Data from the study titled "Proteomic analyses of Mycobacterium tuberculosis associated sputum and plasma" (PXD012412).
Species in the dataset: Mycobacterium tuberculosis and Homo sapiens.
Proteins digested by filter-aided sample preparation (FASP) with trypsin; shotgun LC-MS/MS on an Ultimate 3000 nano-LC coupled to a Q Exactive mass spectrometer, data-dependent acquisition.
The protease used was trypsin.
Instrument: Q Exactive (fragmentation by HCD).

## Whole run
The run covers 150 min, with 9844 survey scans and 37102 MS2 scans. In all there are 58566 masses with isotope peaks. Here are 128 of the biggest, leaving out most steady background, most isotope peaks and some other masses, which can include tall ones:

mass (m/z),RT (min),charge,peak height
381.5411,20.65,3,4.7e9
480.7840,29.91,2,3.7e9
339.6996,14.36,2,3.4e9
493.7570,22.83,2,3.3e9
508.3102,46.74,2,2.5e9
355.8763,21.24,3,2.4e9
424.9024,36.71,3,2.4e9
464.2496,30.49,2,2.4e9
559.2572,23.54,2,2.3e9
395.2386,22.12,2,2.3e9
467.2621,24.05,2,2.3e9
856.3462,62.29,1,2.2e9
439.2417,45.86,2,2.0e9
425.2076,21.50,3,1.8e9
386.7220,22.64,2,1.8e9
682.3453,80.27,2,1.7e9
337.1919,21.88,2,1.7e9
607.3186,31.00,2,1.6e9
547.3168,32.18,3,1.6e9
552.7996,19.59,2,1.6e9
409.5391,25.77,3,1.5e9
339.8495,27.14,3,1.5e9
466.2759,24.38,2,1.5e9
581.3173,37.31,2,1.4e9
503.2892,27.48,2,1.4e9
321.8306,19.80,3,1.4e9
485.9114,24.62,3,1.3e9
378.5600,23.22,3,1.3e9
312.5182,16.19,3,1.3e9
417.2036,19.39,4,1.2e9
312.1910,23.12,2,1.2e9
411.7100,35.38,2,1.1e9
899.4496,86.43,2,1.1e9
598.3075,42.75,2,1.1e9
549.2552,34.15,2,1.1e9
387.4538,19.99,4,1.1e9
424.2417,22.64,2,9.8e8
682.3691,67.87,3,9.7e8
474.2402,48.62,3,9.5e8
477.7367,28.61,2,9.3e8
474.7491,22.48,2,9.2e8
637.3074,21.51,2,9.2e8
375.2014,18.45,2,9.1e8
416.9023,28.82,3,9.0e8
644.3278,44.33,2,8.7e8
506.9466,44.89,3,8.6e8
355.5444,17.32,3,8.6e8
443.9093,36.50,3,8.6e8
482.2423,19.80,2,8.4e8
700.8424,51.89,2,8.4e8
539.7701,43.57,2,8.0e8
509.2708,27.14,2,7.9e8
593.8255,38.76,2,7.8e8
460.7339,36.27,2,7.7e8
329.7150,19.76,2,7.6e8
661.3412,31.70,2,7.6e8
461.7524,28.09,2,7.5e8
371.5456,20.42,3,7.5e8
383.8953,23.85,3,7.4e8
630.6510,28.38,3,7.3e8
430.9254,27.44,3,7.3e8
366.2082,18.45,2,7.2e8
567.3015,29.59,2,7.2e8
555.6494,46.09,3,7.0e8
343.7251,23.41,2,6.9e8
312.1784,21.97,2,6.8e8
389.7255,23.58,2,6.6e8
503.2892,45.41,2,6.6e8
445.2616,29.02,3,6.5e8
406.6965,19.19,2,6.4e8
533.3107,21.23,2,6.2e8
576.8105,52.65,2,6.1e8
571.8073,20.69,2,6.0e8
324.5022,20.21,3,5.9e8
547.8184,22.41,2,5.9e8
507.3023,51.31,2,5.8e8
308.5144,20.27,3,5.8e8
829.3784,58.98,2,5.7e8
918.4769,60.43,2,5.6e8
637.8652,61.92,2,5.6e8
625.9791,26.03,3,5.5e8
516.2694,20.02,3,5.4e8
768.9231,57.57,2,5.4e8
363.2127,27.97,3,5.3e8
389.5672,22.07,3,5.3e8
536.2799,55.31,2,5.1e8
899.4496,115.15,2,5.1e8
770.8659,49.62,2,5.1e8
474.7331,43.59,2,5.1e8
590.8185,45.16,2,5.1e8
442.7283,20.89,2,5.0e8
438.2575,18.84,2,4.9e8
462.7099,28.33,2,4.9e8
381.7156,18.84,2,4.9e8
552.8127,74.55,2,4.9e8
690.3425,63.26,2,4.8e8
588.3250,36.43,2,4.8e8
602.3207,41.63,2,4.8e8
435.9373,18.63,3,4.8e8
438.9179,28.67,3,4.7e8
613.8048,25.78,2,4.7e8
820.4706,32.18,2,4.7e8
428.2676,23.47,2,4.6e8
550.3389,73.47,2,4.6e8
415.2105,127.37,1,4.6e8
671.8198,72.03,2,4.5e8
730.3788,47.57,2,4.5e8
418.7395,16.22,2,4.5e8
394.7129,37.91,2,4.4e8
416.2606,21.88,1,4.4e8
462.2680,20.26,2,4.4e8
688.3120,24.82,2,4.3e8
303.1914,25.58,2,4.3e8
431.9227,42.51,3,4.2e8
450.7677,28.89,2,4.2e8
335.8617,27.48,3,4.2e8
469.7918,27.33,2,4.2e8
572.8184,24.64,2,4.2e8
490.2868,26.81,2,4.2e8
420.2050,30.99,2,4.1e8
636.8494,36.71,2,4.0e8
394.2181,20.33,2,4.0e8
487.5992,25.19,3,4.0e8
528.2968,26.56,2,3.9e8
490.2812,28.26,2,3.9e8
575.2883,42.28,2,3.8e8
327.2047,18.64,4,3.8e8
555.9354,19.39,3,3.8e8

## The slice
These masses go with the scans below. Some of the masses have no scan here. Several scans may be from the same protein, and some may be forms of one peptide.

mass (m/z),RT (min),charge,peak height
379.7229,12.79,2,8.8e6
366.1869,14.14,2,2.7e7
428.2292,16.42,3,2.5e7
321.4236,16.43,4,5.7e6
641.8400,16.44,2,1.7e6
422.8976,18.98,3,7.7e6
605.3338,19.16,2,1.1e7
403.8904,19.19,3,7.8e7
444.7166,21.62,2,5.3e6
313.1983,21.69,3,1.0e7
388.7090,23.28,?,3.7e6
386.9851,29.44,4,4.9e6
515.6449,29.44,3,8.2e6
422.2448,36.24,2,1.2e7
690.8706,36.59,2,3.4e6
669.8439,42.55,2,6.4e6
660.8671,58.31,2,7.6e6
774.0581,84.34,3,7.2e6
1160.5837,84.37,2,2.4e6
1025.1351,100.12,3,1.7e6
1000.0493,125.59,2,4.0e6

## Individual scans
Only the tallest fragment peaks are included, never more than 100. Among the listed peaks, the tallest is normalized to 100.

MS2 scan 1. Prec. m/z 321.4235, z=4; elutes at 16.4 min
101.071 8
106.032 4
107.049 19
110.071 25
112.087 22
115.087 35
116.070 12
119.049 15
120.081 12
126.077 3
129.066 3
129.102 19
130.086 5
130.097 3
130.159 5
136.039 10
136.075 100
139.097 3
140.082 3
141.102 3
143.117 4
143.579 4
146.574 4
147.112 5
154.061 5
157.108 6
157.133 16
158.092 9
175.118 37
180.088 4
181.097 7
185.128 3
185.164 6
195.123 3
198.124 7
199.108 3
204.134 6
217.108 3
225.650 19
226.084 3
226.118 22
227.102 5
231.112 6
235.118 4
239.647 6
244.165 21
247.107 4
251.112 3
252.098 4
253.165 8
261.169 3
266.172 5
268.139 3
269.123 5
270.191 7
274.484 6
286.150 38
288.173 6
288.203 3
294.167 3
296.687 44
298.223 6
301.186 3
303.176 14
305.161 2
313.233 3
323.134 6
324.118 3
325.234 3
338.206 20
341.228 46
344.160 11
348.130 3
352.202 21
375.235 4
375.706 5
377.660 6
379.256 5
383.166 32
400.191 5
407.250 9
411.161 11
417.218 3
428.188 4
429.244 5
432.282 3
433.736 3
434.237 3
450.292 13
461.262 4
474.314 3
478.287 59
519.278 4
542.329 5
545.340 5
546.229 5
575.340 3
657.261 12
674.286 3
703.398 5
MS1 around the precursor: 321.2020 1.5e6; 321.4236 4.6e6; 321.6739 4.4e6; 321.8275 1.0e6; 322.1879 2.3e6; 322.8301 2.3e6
Sequences that fit:
1. AIRHPQYNQR (almost certain)
Ion assignments:
175.118 → y1
303.176 → y2
417.218 → y3
185.128 → b2
341.228 → b3
478.287 → b4
239.647 → b4^2+
575.340 → b5
288.173 → b5^2+
703.398 → b6
352.202 → b6^2+
433.736 → b7^2+
157.108 → y1-18
158.092 → y1-17
286.150 → y2-17
143.579 → y2-17^2+
400.191 → y3-17
461.262 → b4-17
157.133 → a2
313.233 → a3
450.292 → a4
198.124 → internal PQ-28
226.118 → internal PQ
235.118 → internal HP
266.172 → internal RH-28
270.191 → internal IR
294.167 → internal RH
407.250 → internal IRH
519.278 → internal RHPQ
101.071 → imm Q
110.071 → imm H
112.087 → imm R-17
136.075 → imm Y
434.237 → b7^2+ isotope

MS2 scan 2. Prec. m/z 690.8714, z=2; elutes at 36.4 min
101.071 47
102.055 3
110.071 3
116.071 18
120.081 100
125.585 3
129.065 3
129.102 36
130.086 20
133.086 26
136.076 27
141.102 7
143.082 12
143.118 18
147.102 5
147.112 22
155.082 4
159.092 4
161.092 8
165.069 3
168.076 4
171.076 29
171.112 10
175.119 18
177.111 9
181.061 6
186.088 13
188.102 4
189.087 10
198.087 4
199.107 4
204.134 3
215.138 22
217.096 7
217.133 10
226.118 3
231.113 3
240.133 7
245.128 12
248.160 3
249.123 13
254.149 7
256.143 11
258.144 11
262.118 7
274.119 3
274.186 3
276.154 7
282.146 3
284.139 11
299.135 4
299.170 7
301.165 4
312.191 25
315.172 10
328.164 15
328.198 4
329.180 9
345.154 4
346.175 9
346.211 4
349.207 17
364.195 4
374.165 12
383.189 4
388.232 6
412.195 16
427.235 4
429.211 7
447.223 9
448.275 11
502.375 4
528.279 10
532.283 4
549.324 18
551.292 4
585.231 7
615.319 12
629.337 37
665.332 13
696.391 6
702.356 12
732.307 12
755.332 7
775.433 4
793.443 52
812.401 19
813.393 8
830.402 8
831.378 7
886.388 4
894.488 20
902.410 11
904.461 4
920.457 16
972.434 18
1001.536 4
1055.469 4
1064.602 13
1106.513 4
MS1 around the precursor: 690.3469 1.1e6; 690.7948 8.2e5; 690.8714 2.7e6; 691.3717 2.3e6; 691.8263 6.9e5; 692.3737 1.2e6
Sequences that fit:
1. STQGLTPFTVTTK (almost certain)
Ion assignments:
147.112 → y1
248.160 → y2
349.207 → y3
448.275 → y4
549.324 → y5
696.391 → y6
793.443 → y7
894.488 → y8
1064.602 → y10
189.087 → b2
374.165 → b4
129.102 → y1-18
130.086 → y1-17
775.433 → y7-18
171.076 → b2-18
299.135 → b3-18
161.092 → a2
299.170 → internal QGL
312.191 → internal LTP
328.164 → internal TPF-18
346.175 → internal TPF
447.223 → internal TPFT
101.071 → imm Q
120.081 → imm F

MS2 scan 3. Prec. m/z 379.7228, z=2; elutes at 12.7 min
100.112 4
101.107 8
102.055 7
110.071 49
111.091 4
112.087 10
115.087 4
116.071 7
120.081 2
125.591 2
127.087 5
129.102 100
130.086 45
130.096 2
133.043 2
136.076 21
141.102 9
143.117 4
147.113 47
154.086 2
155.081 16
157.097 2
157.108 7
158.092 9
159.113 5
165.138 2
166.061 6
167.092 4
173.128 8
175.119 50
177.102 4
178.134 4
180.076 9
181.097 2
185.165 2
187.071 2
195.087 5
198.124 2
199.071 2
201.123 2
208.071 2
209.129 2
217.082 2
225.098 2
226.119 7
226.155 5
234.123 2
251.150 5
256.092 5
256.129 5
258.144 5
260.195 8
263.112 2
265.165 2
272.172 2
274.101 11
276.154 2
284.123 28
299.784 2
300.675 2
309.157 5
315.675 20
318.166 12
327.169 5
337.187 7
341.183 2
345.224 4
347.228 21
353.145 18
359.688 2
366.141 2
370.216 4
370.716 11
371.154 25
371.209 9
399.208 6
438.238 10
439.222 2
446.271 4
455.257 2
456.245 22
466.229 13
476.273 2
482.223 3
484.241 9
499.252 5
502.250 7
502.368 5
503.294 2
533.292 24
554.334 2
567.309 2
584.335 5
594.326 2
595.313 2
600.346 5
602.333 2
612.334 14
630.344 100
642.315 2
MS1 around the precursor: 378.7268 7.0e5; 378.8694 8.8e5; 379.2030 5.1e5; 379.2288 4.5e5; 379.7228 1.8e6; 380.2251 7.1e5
Sequences that fit:
1. KPGESLK (almost certain)
Ion assignments:
147.113 → y1
260.195 → y2
347.228 → y3
476.273 → y4
533.292 → y5
630.344 → y6
315.675 → y6^2+
226.155 → b2
499.252 → b5
612.334 → b6
129.102 → y1-18
130.086 → y1-17
258.144 → y5-18^2+
209.129 → b2-17
265.165 → b3-18
482.223 → b5-17
594.326 → b6-18
595.313 → b6-17
101.107 → a1
584.335 → a6
370.716 → parent-18^2+
371.209 → parent-17^2+
256.092 → internal GES-18
274.101 → internal GES
284.123 → internal PGE
371.154 → internal PGES
484.241 → internal PGESL
102.055 → imm E

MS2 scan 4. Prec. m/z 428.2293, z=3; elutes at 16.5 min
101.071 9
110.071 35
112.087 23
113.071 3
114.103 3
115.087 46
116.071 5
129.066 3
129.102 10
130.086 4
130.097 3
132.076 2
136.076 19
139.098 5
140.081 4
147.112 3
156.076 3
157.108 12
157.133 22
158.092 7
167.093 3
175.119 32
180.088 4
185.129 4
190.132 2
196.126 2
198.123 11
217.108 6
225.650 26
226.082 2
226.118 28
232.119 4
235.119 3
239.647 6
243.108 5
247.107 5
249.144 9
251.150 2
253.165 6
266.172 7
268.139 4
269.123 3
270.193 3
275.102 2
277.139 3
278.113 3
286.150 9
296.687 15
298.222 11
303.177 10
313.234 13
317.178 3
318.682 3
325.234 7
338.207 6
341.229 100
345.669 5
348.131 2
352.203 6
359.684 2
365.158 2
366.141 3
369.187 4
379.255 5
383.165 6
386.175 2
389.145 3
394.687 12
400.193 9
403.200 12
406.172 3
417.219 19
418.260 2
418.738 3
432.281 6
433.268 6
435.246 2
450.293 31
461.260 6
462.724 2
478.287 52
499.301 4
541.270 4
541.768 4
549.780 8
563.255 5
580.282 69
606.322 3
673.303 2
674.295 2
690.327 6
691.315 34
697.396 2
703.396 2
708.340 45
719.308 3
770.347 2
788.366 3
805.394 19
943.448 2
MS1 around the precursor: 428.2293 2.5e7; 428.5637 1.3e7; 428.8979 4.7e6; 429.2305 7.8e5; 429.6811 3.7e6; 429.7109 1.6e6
The same neutral mass as scan 1, in a different charge state and at about the same time. Recurring here: that scan's b3, b4, b4^2+, b6, b6^2+, y1, y2 and y3.
Sequences that fit:
1. AIRHPQYNQR (almost certain)
Ion assignments:
175.119 → y1
303.177 → y2
417.219 → y3
580.282 → y4
708.340 → y5
805.394 → y6
403.200 → y6^2+
549.780 → y8^2+
606.322 → y9^2+
185.129 → b2
341.229 → b3
478.287 → b4
239.647 → b4^2+
703.396 → b6
352.203 → b6^2+
157.108 → y1-18
158.092 → y1-17
286.150 → y2-17
400.193 → y3-17
563.255 → y4-17
691.315 → y5-17
788.366 → y6-17
394.687 → y6-17^2+
541.270 → y8-17^2+
461.260 → b4-17
157.133 → a2
313.234 → a3
450.293 → a4
198.123 → internal PQ-28
226.118 → internal PQ
235.119 → internal HP
243.108 → internal NQ
270.193 → internal IR
278.113 → internal YN
406.172 → internal QYN
101.071 → imm Q
110.071 → imm H
112.087 → imm R-17
136.076 → imm Y
541.768 → y8-17^2+ isotope

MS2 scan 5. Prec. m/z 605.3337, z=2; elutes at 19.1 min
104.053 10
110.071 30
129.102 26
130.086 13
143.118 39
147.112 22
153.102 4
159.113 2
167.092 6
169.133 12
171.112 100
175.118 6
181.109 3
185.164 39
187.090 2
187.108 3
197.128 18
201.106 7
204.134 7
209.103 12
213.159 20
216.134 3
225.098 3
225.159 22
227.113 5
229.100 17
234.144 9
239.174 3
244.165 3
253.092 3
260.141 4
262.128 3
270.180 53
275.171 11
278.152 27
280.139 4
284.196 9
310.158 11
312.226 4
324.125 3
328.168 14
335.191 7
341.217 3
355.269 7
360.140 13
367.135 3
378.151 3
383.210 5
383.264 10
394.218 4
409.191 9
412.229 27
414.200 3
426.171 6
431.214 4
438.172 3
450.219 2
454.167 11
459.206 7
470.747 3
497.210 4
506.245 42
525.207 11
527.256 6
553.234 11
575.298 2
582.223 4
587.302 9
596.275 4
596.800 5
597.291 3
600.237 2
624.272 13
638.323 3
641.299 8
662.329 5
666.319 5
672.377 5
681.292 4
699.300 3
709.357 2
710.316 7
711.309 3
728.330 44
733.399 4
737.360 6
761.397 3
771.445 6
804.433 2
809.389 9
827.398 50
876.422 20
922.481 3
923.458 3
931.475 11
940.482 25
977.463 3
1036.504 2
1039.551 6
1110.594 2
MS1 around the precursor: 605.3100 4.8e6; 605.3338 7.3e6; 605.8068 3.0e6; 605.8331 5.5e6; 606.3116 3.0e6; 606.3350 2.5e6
Sequences that fit:
1. VAVIVSNDHAGK (almost certain)
Ion assignments:
147.112 → y1
204.134 → y2
275.171 → y3
412.229 → y4
527.256 → y5
641.299 → y6
728.330 → y7
827.398 → y8
414.200 → y8^2+
940.482 → y9
470.747 → y9^2+
1039.551 → y10
1110.594 → y11
171.112 → b2
270.180 → b3
383.264 → b4
129.102 → y1-18
130.086 → y1-17
187.108 → y2-17
394.218 → y4-18
624.272 → y6-17
710.316 → y7-18
711.309 → y7-17
809.389 → y8-18
923.458 → y9-17
153.102 → b2-18
143.118 → a2
355.269 → a4
181.109 → internal HA-28
185.164 → internal VI-28
209.103 → internal HA
213.159 → internal VI
225.098 → internal DH-28
253.092 → internal DH
284.196 → internal AVI
312.226 → internal VIV
367.135 → internal NDH
438.172 → internal NDHA
454.167 → internal SNDH
110.071 → imm H
Probably co-isolated: SRVTMSVDTSK (2+, m/z 605.81): y2 234.144, y3 335.191, y4 450.219, b5 575.298, b6 662.329, b7 761.397, b8 876.422, b9 977.463

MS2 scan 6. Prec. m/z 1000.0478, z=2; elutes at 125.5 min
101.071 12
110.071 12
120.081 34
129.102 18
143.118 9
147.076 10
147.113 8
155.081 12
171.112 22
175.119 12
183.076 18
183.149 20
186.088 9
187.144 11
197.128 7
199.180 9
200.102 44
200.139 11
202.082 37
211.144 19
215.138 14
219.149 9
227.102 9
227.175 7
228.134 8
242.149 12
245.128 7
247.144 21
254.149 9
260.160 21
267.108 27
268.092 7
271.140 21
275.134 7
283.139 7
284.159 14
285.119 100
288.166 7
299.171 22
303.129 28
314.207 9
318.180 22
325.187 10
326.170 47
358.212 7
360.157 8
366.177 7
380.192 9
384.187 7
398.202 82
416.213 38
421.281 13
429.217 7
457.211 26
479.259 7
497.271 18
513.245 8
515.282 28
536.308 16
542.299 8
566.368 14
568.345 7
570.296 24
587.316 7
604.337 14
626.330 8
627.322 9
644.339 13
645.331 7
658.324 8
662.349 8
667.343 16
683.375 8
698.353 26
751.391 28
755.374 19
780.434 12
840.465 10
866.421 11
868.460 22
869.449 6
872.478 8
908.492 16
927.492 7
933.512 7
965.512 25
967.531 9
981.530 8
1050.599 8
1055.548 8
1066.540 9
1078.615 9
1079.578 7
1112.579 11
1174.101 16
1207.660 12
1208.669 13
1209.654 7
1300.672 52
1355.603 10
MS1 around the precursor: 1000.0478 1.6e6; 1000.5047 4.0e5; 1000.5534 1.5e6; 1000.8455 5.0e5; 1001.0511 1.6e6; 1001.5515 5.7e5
Sequences that fit:
1. NSTIVFPLPIDMLQGIIGA (highly likely)
Ion assignments:
147.076 → y2
260.160 → y3
202.082 → b2
303.129 → b3
416.213 → b4
515.282 → b5
662.349 → b6
872.478 → b8
242.149 → y3-18
285.119 → b3-18
398.202 → b4-18
497.271 → b5-18
644.339 → b6-18
275.134 → a3
299.171 → internal LQG
314.207 → internal TIV
326.170 → internal PID
358.212 → internal FPL
360.157 → internal IDM
421.281 → internal PLPI
457.211 → internal PIDM
536.308 → internal PLPID
570.296 → internal PIDML
667.343 → internal PLPIDM
698.353 → internal PIDMLQ
101.071 → imm Q
120.081 → imm F

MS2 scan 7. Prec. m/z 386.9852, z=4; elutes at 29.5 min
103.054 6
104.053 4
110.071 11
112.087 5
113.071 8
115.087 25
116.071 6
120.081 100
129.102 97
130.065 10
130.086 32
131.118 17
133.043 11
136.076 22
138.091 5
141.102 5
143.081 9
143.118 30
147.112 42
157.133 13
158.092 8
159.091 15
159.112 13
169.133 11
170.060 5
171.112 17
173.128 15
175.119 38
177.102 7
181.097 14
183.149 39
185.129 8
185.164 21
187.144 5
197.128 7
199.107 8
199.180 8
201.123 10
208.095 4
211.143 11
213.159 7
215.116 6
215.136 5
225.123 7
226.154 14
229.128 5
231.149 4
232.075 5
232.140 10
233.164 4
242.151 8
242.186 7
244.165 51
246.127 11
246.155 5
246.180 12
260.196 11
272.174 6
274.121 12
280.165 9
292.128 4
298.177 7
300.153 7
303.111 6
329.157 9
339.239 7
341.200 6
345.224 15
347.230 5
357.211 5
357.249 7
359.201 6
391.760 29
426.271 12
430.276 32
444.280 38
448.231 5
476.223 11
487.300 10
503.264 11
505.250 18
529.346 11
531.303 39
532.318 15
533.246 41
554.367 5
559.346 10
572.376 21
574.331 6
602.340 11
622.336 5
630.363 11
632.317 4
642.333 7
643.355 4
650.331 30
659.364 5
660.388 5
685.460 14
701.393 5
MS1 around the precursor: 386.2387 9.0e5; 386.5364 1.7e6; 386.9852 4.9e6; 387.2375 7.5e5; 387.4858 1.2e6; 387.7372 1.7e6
Sequences that fit:
1. KMVSGFIPLKPTVK (almost certain)
Ion assignments:
147.112 → y1
246.180 → y2
347.230 → y3
444.280 → y4
572.376 → y5
685.460 → y6
391.760 → y7^2+
503.264 → b5
650.331 → b6
129.102 → y1-18
130.086 → y1-17
426.271 → y4-18
554.367 → y5-18
341.200 → b3-18
632.317 → b6-18
622.336 → a6
280.165 → internal PTV-18
292.128 → internal SGF
298.177 → internal PTV
339.239 → internal PLK
104.053 → imm M
120.081 → imm F

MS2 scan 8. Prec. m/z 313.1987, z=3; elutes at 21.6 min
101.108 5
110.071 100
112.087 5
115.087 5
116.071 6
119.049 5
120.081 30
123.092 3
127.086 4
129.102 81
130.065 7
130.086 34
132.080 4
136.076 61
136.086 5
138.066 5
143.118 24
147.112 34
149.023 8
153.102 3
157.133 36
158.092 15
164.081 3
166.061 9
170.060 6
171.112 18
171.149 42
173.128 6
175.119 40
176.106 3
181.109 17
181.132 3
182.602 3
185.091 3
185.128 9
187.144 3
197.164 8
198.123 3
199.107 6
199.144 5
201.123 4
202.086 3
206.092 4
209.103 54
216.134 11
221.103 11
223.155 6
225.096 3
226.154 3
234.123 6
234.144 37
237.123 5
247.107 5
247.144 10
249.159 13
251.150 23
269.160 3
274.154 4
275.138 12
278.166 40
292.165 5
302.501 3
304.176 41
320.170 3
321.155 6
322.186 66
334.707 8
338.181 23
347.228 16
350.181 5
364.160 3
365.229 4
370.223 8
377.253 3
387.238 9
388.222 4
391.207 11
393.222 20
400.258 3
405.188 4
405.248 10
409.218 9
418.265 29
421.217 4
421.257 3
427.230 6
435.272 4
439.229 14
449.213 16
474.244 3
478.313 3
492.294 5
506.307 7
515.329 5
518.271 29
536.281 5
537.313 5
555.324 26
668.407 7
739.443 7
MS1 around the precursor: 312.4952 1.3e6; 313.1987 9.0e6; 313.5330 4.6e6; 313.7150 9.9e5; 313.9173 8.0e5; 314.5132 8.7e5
Sequences that fit:
1. VVALHALSK (almost certain)
Ion assignments:
147.112 → y1
234.144 → y2
347.228 → y3
418.265 → y4
555.324 → y5
278.166 → y5^2+
668.407 → y6
334.707 → y6^2+
739.443 → y7
370.223 → y7^2+
199.144 → b2
129.102 → y1-18
130.086 → y1-17
216.134 → y2-18
400.258 → y4-18
201.123 → y4-17^2+
537.313 → y5-18
269.160 → y5-18^2+
181.132 → b2-18
387.238 → b8-18^2+
171.149 → a2
322.186 → internal ALH
393.222 → internal ALHA
409.218 → internal HALS
421.257 → internal VALH
435.272 → internal LHAL
101.108 → imm K
110.071 → imm H

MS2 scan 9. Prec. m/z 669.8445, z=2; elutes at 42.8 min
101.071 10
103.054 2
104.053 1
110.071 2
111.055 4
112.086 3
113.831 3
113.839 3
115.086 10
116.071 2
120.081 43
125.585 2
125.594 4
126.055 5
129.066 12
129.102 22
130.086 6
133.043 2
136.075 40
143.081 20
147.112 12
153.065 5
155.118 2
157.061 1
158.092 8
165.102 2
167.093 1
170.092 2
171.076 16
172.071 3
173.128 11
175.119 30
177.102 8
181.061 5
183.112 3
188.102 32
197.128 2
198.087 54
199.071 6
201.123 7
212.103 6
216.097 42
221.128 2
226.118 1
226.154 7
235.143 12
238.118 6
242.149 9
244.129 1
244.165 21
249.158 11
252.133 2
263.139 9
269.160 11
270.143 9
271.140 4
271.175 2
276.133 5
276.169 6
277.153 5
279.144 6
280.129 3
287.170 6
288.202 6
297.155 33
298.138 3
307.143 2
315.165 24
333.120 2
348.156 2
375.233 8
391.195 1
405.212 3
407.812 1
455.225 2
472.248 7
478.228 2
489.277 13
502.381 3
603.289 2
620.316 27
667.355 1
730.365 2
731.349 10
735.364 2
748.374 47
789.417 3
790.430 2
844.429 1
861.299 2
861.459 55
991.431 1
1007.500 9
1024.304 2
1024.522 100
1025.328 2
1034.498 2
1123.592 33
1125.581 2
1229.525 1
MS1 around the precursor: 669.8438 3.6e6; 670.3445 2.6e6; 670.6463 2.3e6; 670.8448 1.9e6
Sequences that fit:
1. NTVYLQMNSLR (almost certain)
Ion assignments:
175.119 → y1
288.202 → y2
375.233 → y3
489.277 → y4
620.316 → y5
748.374 → y6
861.459 → y7
1024.522 → y8
1123.592 → y9
216.097 → b2
315.165 → b3
478.228 → b4
158.092 → y1-17
271.175 → y2-17
472.248 → y4-17
603.289 → y5-17
730.365 → y6-18
731.349 → y6-17
844.429 → y7-17
1007.500 → y8-17
198.087 → b2-18
199.071 → b2-17
297.155 → b3-18
298.138 → b3-17
188.102 → a2
287.170 → a3
173.128 → internal TV-28
183.112 → internal TV-18
201.123 → internal TV
235.143 → internal VY-28
242.149 → internal LQ
249.158 → internal YL-28
263.139 → internal VY
277.153 → internal YL
333.120 → internal MNS
405.212 → internal YLQ
101.071 → imm Q
104.053 → imm M
112.086 → imm R-17
136.075 → imm Y

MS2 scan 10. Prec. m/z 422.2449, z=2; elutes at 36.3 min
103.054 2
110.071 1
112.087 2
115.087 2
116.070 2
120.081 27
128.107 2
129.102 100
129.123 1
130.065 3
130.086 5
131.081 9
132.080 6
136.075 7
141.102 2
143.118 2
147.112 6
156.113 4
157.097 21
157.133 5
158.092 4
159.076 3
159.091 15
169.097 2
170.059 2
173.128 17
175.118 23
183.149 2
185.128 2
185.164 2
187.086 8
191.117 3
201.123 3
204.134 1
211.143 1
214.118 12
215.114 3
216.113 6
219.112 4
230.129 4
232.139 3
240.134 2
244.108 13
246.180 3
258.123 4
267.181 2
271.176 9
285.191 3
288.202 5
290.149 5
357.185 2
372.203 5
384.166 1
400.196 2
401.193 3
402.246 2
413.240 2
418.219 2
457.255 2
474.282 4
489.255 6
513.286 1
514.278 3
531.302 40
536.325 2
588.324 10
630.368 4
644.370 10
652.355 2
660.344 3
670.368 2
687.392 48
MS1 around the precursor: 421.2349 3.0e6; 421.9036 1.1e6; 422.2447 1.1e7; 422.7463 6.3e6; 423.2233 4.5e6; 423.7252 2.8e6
Sequences that fit:
1. GVGVGWLR (almost certain)
Ion assignments:
175.118 → y1
288.202 → y2
474.282 → y3
531.302 → y4
630.368 → y5
687.392 → y6
157.097 → b2
214.118 → b3
158.092 → y1-17
271.176 → y2-17
457.255 → y3-17
514.278 → y4-17
670.368 → y6-17
129.102 → a2
413.240 → parent-18^2+
216.113 → internal GW-28
244.108 → internal GW
400.196 → internal GVGW
112.087 → imm R-17
159.091 → imm W

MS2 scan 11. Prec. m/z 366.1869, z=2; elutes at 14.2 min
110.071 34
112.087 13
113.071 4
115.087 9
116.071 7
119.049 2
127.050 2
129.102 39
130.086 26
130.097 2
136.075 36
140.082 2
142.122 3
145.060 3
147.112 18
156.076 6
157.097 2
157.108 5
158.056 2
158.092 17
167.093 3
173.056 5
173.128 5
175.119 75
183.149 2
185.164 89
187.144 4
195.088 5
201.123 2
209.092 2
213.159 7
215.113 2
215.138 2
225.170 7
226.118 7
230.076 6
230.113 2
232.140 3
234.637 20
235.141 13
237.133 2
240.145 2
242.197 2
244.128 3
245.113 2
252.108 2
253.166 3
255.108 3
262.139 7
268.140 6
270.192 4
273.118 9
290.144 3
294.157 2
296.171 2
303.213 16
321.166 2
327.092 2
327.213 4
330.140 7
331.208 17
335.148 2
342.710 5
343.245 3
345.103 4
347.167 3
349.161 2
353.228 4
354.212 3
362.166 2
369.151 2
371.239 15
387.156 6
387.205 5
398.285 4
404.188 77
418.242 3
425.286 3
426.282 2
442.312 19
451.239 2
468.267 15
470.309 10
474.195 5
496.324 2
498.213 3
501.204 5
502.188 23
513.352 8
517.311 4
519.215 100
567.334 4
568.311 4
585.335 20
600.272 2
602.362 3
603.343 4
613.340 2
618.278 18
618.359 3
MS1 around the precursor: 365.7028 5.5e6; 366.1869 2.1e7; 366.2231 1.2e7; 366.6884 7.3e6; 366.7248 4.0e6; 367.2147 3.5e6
Sequences that fit:
1. ISPSDGR (about even)
Ion assignments:
175.119 → y1
232.140 → y2
347.167 → y3
618.278 → y6
201.123 → b2
157.108 → y1-18
158.092 → y1-17
215.113 → y2-17
330.140 → y3-17
209.092 → y4-17^2+
600.272 → y6-18
173.128 → a2
112.087 → imm R-17

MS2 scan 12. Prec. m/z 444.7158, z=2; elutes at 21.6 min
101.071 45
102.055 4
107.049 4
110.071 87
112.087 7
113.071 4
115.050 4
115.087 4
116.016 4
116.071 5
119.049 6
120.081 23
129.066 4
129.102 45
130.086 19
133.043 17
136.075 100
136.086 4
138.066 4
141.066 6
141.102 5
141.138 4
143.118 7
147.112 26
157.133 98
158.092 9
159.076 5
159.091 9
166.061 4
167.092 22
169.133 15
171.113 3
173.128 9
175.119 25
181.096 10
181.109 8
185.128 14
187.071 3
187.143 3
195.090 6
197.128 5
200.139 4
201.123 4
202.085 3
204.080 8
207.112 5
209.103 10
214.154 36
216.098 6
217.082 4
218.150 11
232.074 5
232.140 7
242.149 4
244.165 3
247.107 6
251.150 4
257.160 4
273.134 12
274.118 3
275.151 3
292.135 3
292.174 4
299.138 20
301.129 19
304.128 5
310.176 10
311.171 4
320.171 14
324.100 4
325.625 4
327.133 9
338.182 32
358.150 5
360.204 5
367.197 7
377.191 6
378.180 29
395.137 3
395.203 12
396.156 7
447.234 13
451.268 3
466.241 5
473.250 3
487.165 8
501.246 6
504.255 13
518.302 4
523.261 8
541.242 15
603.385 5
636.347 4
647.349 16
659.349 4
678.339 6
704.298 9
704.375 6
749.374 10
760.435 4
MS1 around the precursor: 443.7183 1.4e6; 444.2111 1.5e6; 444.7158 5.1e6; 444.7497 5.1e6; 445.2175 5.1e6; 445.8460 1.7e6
Sequences that fit:
1. ALYYC(cam)AK (highly likely)
Ion assignments:
147.112 → y1
218.150 → y2
378.180 → y3
541.242 → y4
704.298 → y5
185.128 → b2
129.102 → y1-18
130.086 → y1-17
200.139 → y2-18
201.123 → y2-17
157.133 → a2
395.137 → internal YC(cam)A
487.165 → internal YYC(cam)
133.043 → imm C(cam)
136.075 → imm Y

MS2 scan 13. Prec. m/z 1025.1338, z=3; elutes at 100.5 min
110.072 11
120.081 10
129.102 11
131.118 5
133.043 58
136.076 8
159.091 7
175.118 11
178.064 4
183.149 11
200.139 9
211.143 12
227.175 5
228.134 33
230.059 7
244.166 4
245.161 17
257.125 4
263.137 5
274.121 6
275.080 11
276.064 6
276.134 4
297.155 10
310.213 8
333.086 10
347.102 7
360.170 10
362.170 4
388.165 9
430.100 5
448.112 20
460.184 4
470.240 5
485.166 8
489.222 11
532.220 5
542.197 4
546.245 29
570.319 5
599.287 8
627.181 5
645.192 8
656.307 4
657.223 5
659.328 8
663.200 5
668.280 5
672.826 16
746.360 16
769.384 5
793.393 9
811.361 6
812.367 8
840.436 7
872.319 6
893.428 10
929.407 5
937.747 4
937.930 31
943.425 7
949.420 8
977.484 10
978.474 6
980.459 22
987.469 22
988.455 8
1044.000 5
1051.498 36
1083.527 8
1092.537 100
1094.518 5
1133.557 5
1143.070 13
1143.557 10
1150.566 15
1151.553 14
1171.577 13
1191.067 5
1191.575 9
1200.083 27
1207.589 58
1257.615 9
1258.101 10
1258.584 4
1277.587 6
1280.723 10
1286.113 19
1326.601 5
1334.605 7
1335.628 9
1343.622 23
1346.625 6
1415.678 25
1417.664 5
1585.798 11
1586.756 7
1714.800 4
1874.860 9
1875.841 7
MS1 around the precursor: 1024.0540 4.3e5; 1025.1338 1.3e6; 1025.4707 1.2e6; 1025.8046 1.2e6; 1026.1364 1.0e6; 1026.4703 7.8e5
Sequences that fit:
1. GGIC(cam)N(deam)GDGGTPLVC(cam)EGLAHGVASFSLGPC(cam)GR (almost certain)
Ion assignments:
175.118 → y1
489.222 → y4
546.245 → y5
659.328 → y6
746.360 → y7
893.428 → y8
980.459 → y9
1051.498 → y10
1150.566 → y11
1207.589 → y12
672.826 → y13^2+
1415.678 → y14
1585.798 → y16
793.393 → y16^2+
1874.860 → y18
937.930 → y18^2+
987.469 → y19^2+
1044.000 → y20^2+
1092.537 → y21^2+
1143.070 → y22^2+
1171.577 → y23^2+
1200.083 → y24^2+
1286.113 → y26^2+
1343.622 → y27^2+
949.420 → y28^3+
228.134 → b3
388.165 → b4
1083.527 → y21-18^2+
1191.067 → y24-18^2+
1191.575 → y24-17^2+
1277.587 → y26-17^2+
1334.605 → y27-18^2+
542.197 → b6-18
657.223 → b7-18
872.319 → b10-18
200.139 → a3
360.170 → a4
183.149 → internal PL-28
211.143 → internal PL
274.121 → internal IC(cam)
276.064 → internal C(cam)N(deam)
310.213 → internal PLV
333.086 → internal C(cam)N(deam)G
347.102 → internal C(cam)EG
448.112 → internal C(cam)N(deam)GD
460.184 → internal C(cam)EGL
470.240 → internal PLVC(cam)
599.287 → internal PLVC(cam)E
656.307 → internal PLVC(cam)EG
110.072 → imm H
120.081 → imm F
133.043 → imm C(cam)

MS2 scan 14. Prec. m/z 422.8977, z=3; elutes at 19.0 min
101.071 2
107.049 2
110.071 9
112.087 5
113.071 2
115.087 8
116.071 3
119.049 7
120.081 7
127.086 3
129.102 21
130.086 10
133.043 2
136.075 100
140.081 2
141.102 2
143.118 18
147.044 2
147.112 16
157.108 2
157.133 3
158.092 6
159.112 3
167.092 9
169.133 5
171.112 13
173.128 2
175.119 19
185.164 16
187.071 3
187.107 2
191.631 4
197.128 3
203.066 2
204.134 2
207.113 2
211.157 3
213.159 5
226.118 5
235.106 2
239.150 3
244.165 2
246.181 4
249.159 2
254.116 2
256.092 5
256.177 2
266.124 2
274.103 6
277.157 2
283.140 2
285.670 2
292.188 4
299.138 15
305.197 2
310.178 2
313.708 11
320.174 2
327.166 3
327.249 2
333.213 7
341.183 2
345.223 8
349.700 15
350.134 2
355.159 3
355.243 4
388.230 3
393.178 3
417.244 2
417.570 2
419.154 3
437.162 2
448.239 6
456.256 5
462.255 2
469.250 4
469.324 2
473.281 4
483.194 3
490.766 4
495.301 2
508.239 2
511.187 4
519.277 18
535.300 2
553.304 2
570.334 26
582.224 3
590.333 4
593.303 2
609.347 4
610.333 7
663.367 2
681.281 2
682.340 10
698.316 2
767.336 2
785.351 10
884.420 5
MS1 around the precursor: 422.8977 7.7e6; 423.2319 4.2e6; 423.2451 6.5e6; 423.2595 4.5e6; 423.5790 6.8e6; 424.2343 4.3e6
Relative to scan 5, the neutral mass is about 57.02 Da heavier. Recurring here: scan 5's b2, y1 and y2. Shifted by that mass: that scan's y4 to 469.250, y6 to 698.316, y7 to 785.351, y8 to 884.420.
Sequences that fit:
1. VAVIVSNDH(cam)AGK (more likely than not)
Ion assignments:
147.112 → y1
204.134 → y2
469.250 → y4
698.316 → y6
785.351 → y7
393.178 → y7^2+
884.420 → y8
171.112 → b2
129.102 → y1-18
130.086 → y1-17
187.107 → y2-17
767.336 → y7-18
143.118 → a2
110.071 → imm H

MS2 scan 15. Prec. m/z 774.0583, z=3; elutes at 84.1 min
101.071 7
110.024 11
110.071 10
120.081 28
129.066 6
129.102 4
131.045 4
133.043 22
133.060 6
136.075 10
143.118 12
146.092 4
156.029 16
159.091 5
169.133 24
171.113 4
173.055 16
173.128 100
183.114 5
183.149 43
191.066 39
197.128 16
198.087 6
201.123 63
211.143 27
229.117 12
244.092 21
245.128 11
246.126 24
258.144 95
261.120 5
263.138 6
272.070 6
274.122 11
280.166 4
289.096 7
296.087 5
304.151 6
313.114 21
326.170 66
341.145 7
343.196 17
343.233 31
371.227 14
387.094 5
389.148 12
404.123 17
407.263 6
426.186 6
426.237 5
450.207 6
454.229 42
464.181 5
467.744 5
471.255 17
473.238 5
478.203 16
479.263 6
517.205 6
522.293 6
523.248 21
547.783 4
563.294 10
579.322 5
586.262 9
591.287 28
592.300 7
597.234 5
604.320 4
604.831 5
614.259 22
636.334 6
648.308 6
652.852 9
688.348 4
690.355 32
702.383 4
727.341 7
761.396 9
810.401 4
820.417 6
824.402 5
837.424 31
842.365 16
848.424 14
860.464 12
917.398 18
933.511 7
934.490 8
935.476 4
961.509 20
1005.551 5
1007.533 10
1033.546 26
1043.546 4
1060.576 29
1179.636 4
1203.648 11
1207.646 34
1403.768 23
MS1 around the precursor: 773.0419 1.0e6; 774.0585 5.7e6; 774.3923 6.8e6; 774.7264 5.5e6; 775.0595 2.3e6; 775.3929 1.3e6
Sequences that fit:
1. SLGLPENHIVFPVPIDQC(cam)IDG (almost certain)
Ion assignments:
191.066 → y2
304.151 → y3
464.181 → y4
917.398 → y8
688.348 → y18^3+
201.123 → b2
258.144 → b3
371.227 → b4
848.424 → b8
961.509 → b9
1060.576 → b10
1207.646 → b11
604.320 → b11^2+
652.852 → b12^2+
1403.768 → b13
702.383 → b13^2+
173.055 → y2-18
183.114 → b2-18
1043.546 → b10-17
173.128 → a2
343.233 → a4
933.511 → a9
326.170 → internal PID
341.145 → internal PEN
389.148 → internal C(cam)ID
404.123 → internal DQC(cam)
407.263 → internal PVPI
454.229 → internal LPEN
478.203 → internal PENH
517.205 → internal IDQC(cam)
522.293 → internal PVPID
591.287 → internal PENHI
614.259 → internal PIDQC(cam)
690.355 → internal PENHIV
727.341 → internal PIDQC(cam)I
101.071 → imm Q
110.071 → imm H
120.081 → imm F
133.043 → imm C(cam)

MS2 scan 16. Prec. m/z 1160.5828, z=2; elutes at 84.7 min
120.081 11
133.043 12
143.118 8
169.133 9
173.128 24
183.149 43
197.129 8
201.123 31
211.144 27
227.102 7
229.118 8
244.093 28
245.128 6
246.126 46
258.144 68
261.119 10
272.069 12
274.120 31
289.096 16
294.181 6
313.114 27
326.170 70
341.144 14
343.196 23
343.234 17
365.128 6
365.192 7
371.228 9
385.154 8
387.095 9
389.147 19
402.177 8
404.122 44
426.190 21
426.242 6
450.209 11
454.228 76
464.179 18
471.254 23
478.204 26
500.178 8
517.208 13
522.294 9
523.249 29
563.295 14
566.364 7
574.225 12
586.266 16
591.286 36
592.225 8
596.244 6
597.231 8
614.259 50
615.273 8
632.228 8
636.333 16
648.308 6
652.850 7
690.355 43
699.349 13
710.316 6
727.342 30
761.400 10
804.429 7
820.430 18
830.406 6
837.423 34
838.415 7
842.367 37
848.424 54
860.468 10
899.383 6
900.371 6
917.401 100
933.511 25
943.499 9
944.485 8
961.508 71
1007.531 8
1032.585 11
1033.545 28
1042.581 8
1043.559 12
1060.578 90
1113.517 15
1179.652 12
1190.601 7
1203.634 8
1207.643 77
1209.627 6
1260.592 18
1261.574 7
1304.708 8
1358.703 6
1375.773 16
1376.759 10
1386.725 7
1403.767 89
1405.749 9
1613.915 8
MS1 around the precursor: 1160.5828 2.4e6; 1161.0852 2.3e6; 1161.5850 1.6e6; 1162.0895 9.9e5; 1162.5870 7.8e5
Same neutral mass as scan 15, at another charge. Recurring here: scan 15's b8, b9, b10, b11, b12^2+, b13, y4 and y8.
Sequences that fit:
1. SLGLPENHIVFPVPIDQC(cam)IDG (almost certain)
Ion assignments:
464.179 → y4
917.401 → y8
1113.517 → y10
1260.592 → y11
201.123 → b2
258.144 → b3
371.228 → b4
848.424 → b8
961.508 → b9
1060.578 → b10
1207.643 → b11
1304.708 → b12
652.850 → b12^2+
1403.767 → b13
1613.915 → b15
574.225 → y5-18
899.383 → y8-18
900.371 → y8-17
830.406 → b8-18
943.499 → b9-18
944.485 → b9-17
1043.559 → b10-17
173.128 → a2
343.234 → a4
820.430 → a8
933.511 → a9
1032.585 → a10
1179.652 → a11
1375.773 → a13
294.181 → internal PVP
326.170 → internal PID
341.144 → internal PEN
365.192 → internal NHI
389.147 → internal C(cam)ID
402.177 → internal QC(cam)I
404.122 → internal DQC(cam)
454.228 → internal LPEN
478.204 → internal PENH
517.208 → internal IDQC(cam)
522.294 → internal PVPID
591.286 → internal PENHI
614.259 → internal PIDQC(cam)
690.355 → internal PENHIV
727.342 → internal PIDQC(cam)I
120.081 → imm F
133.043 → imm C(cam)

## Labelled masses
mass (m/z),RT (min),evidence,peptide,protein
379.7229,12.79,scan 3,KPGESLK,IGHV5-51
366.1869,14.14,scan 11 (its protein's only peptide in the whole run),ISPSDGR (only a guess),"PISD, if the peptide is right (rests on one peptide)"
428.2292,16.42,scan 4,AIRHPQYNQR,CTSG
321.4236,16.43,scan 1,AIRHPQYNQR,CTSG
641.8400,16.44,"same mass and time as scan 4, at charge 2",AIRHPQYNQR,CTSG
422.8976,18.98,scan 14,VAVIVSNDH(cam)AGK (uncertain),"FCGBP, if the peptide is right"
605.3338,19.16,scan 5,VAVIVSNDHAGK,FCGBP
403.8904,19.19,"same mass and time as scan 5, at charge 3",VAVIVSNDHAGK,FCGBP
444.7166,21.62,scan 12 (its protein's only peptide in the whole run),ALYYC(cam)AK,IGHV3-43D (or a close relative) (rests on one peptide)
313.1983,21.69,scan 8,VVALHALSK,A2M
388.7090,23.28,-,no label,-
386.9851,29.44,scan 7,KMVSGFIPLKPTVK,A2M (or a close relative)
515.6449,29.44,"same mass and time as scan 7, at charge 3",KMVSGFIPLKPTVK,A2M (or a close relative)
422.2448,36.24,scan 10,GVGVGWLR,Conserved protein (I6XG43)
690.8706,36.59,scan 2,STQGLTPFTVTTK,FCGBP
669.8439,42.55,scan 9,NTVYLQMNSLR,Immunoglobulin alpha-2 heavy chain (P0DOX2)
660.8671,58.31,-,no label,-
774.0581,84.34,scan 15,SLGLPENHIVFPVPIDQC(cam)IDG,LCN2
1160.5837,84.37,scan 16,SLGLPENHIVFPVPIDQC(cam)IDG,LCN2
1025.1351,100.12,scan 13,GGIC(cam)N(deam)GDGGTPLVC(cam)EGLAHGVASFSLGPC(cam)GR,AZU1
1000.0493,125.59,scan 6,NSTIVFPLPIDMLQGIIGA,STOM

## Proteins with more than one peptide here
- Scans 2 and 5: 2 peptides of IgGFc-binding protein (FCGBP, Q9Y6R7). These scans cover residues 1708-1720 and 5356-5367 of its 5405 residues. Scan 14 may belong here too.
- Scans 7 and 8: 2 peptides of Alpha-2-macroglobulin (A2M, P01023). These scans cover residues 1255-1263 and 1384-1397 of its 1474 residues. 1 of the peptides could also come from a close relative.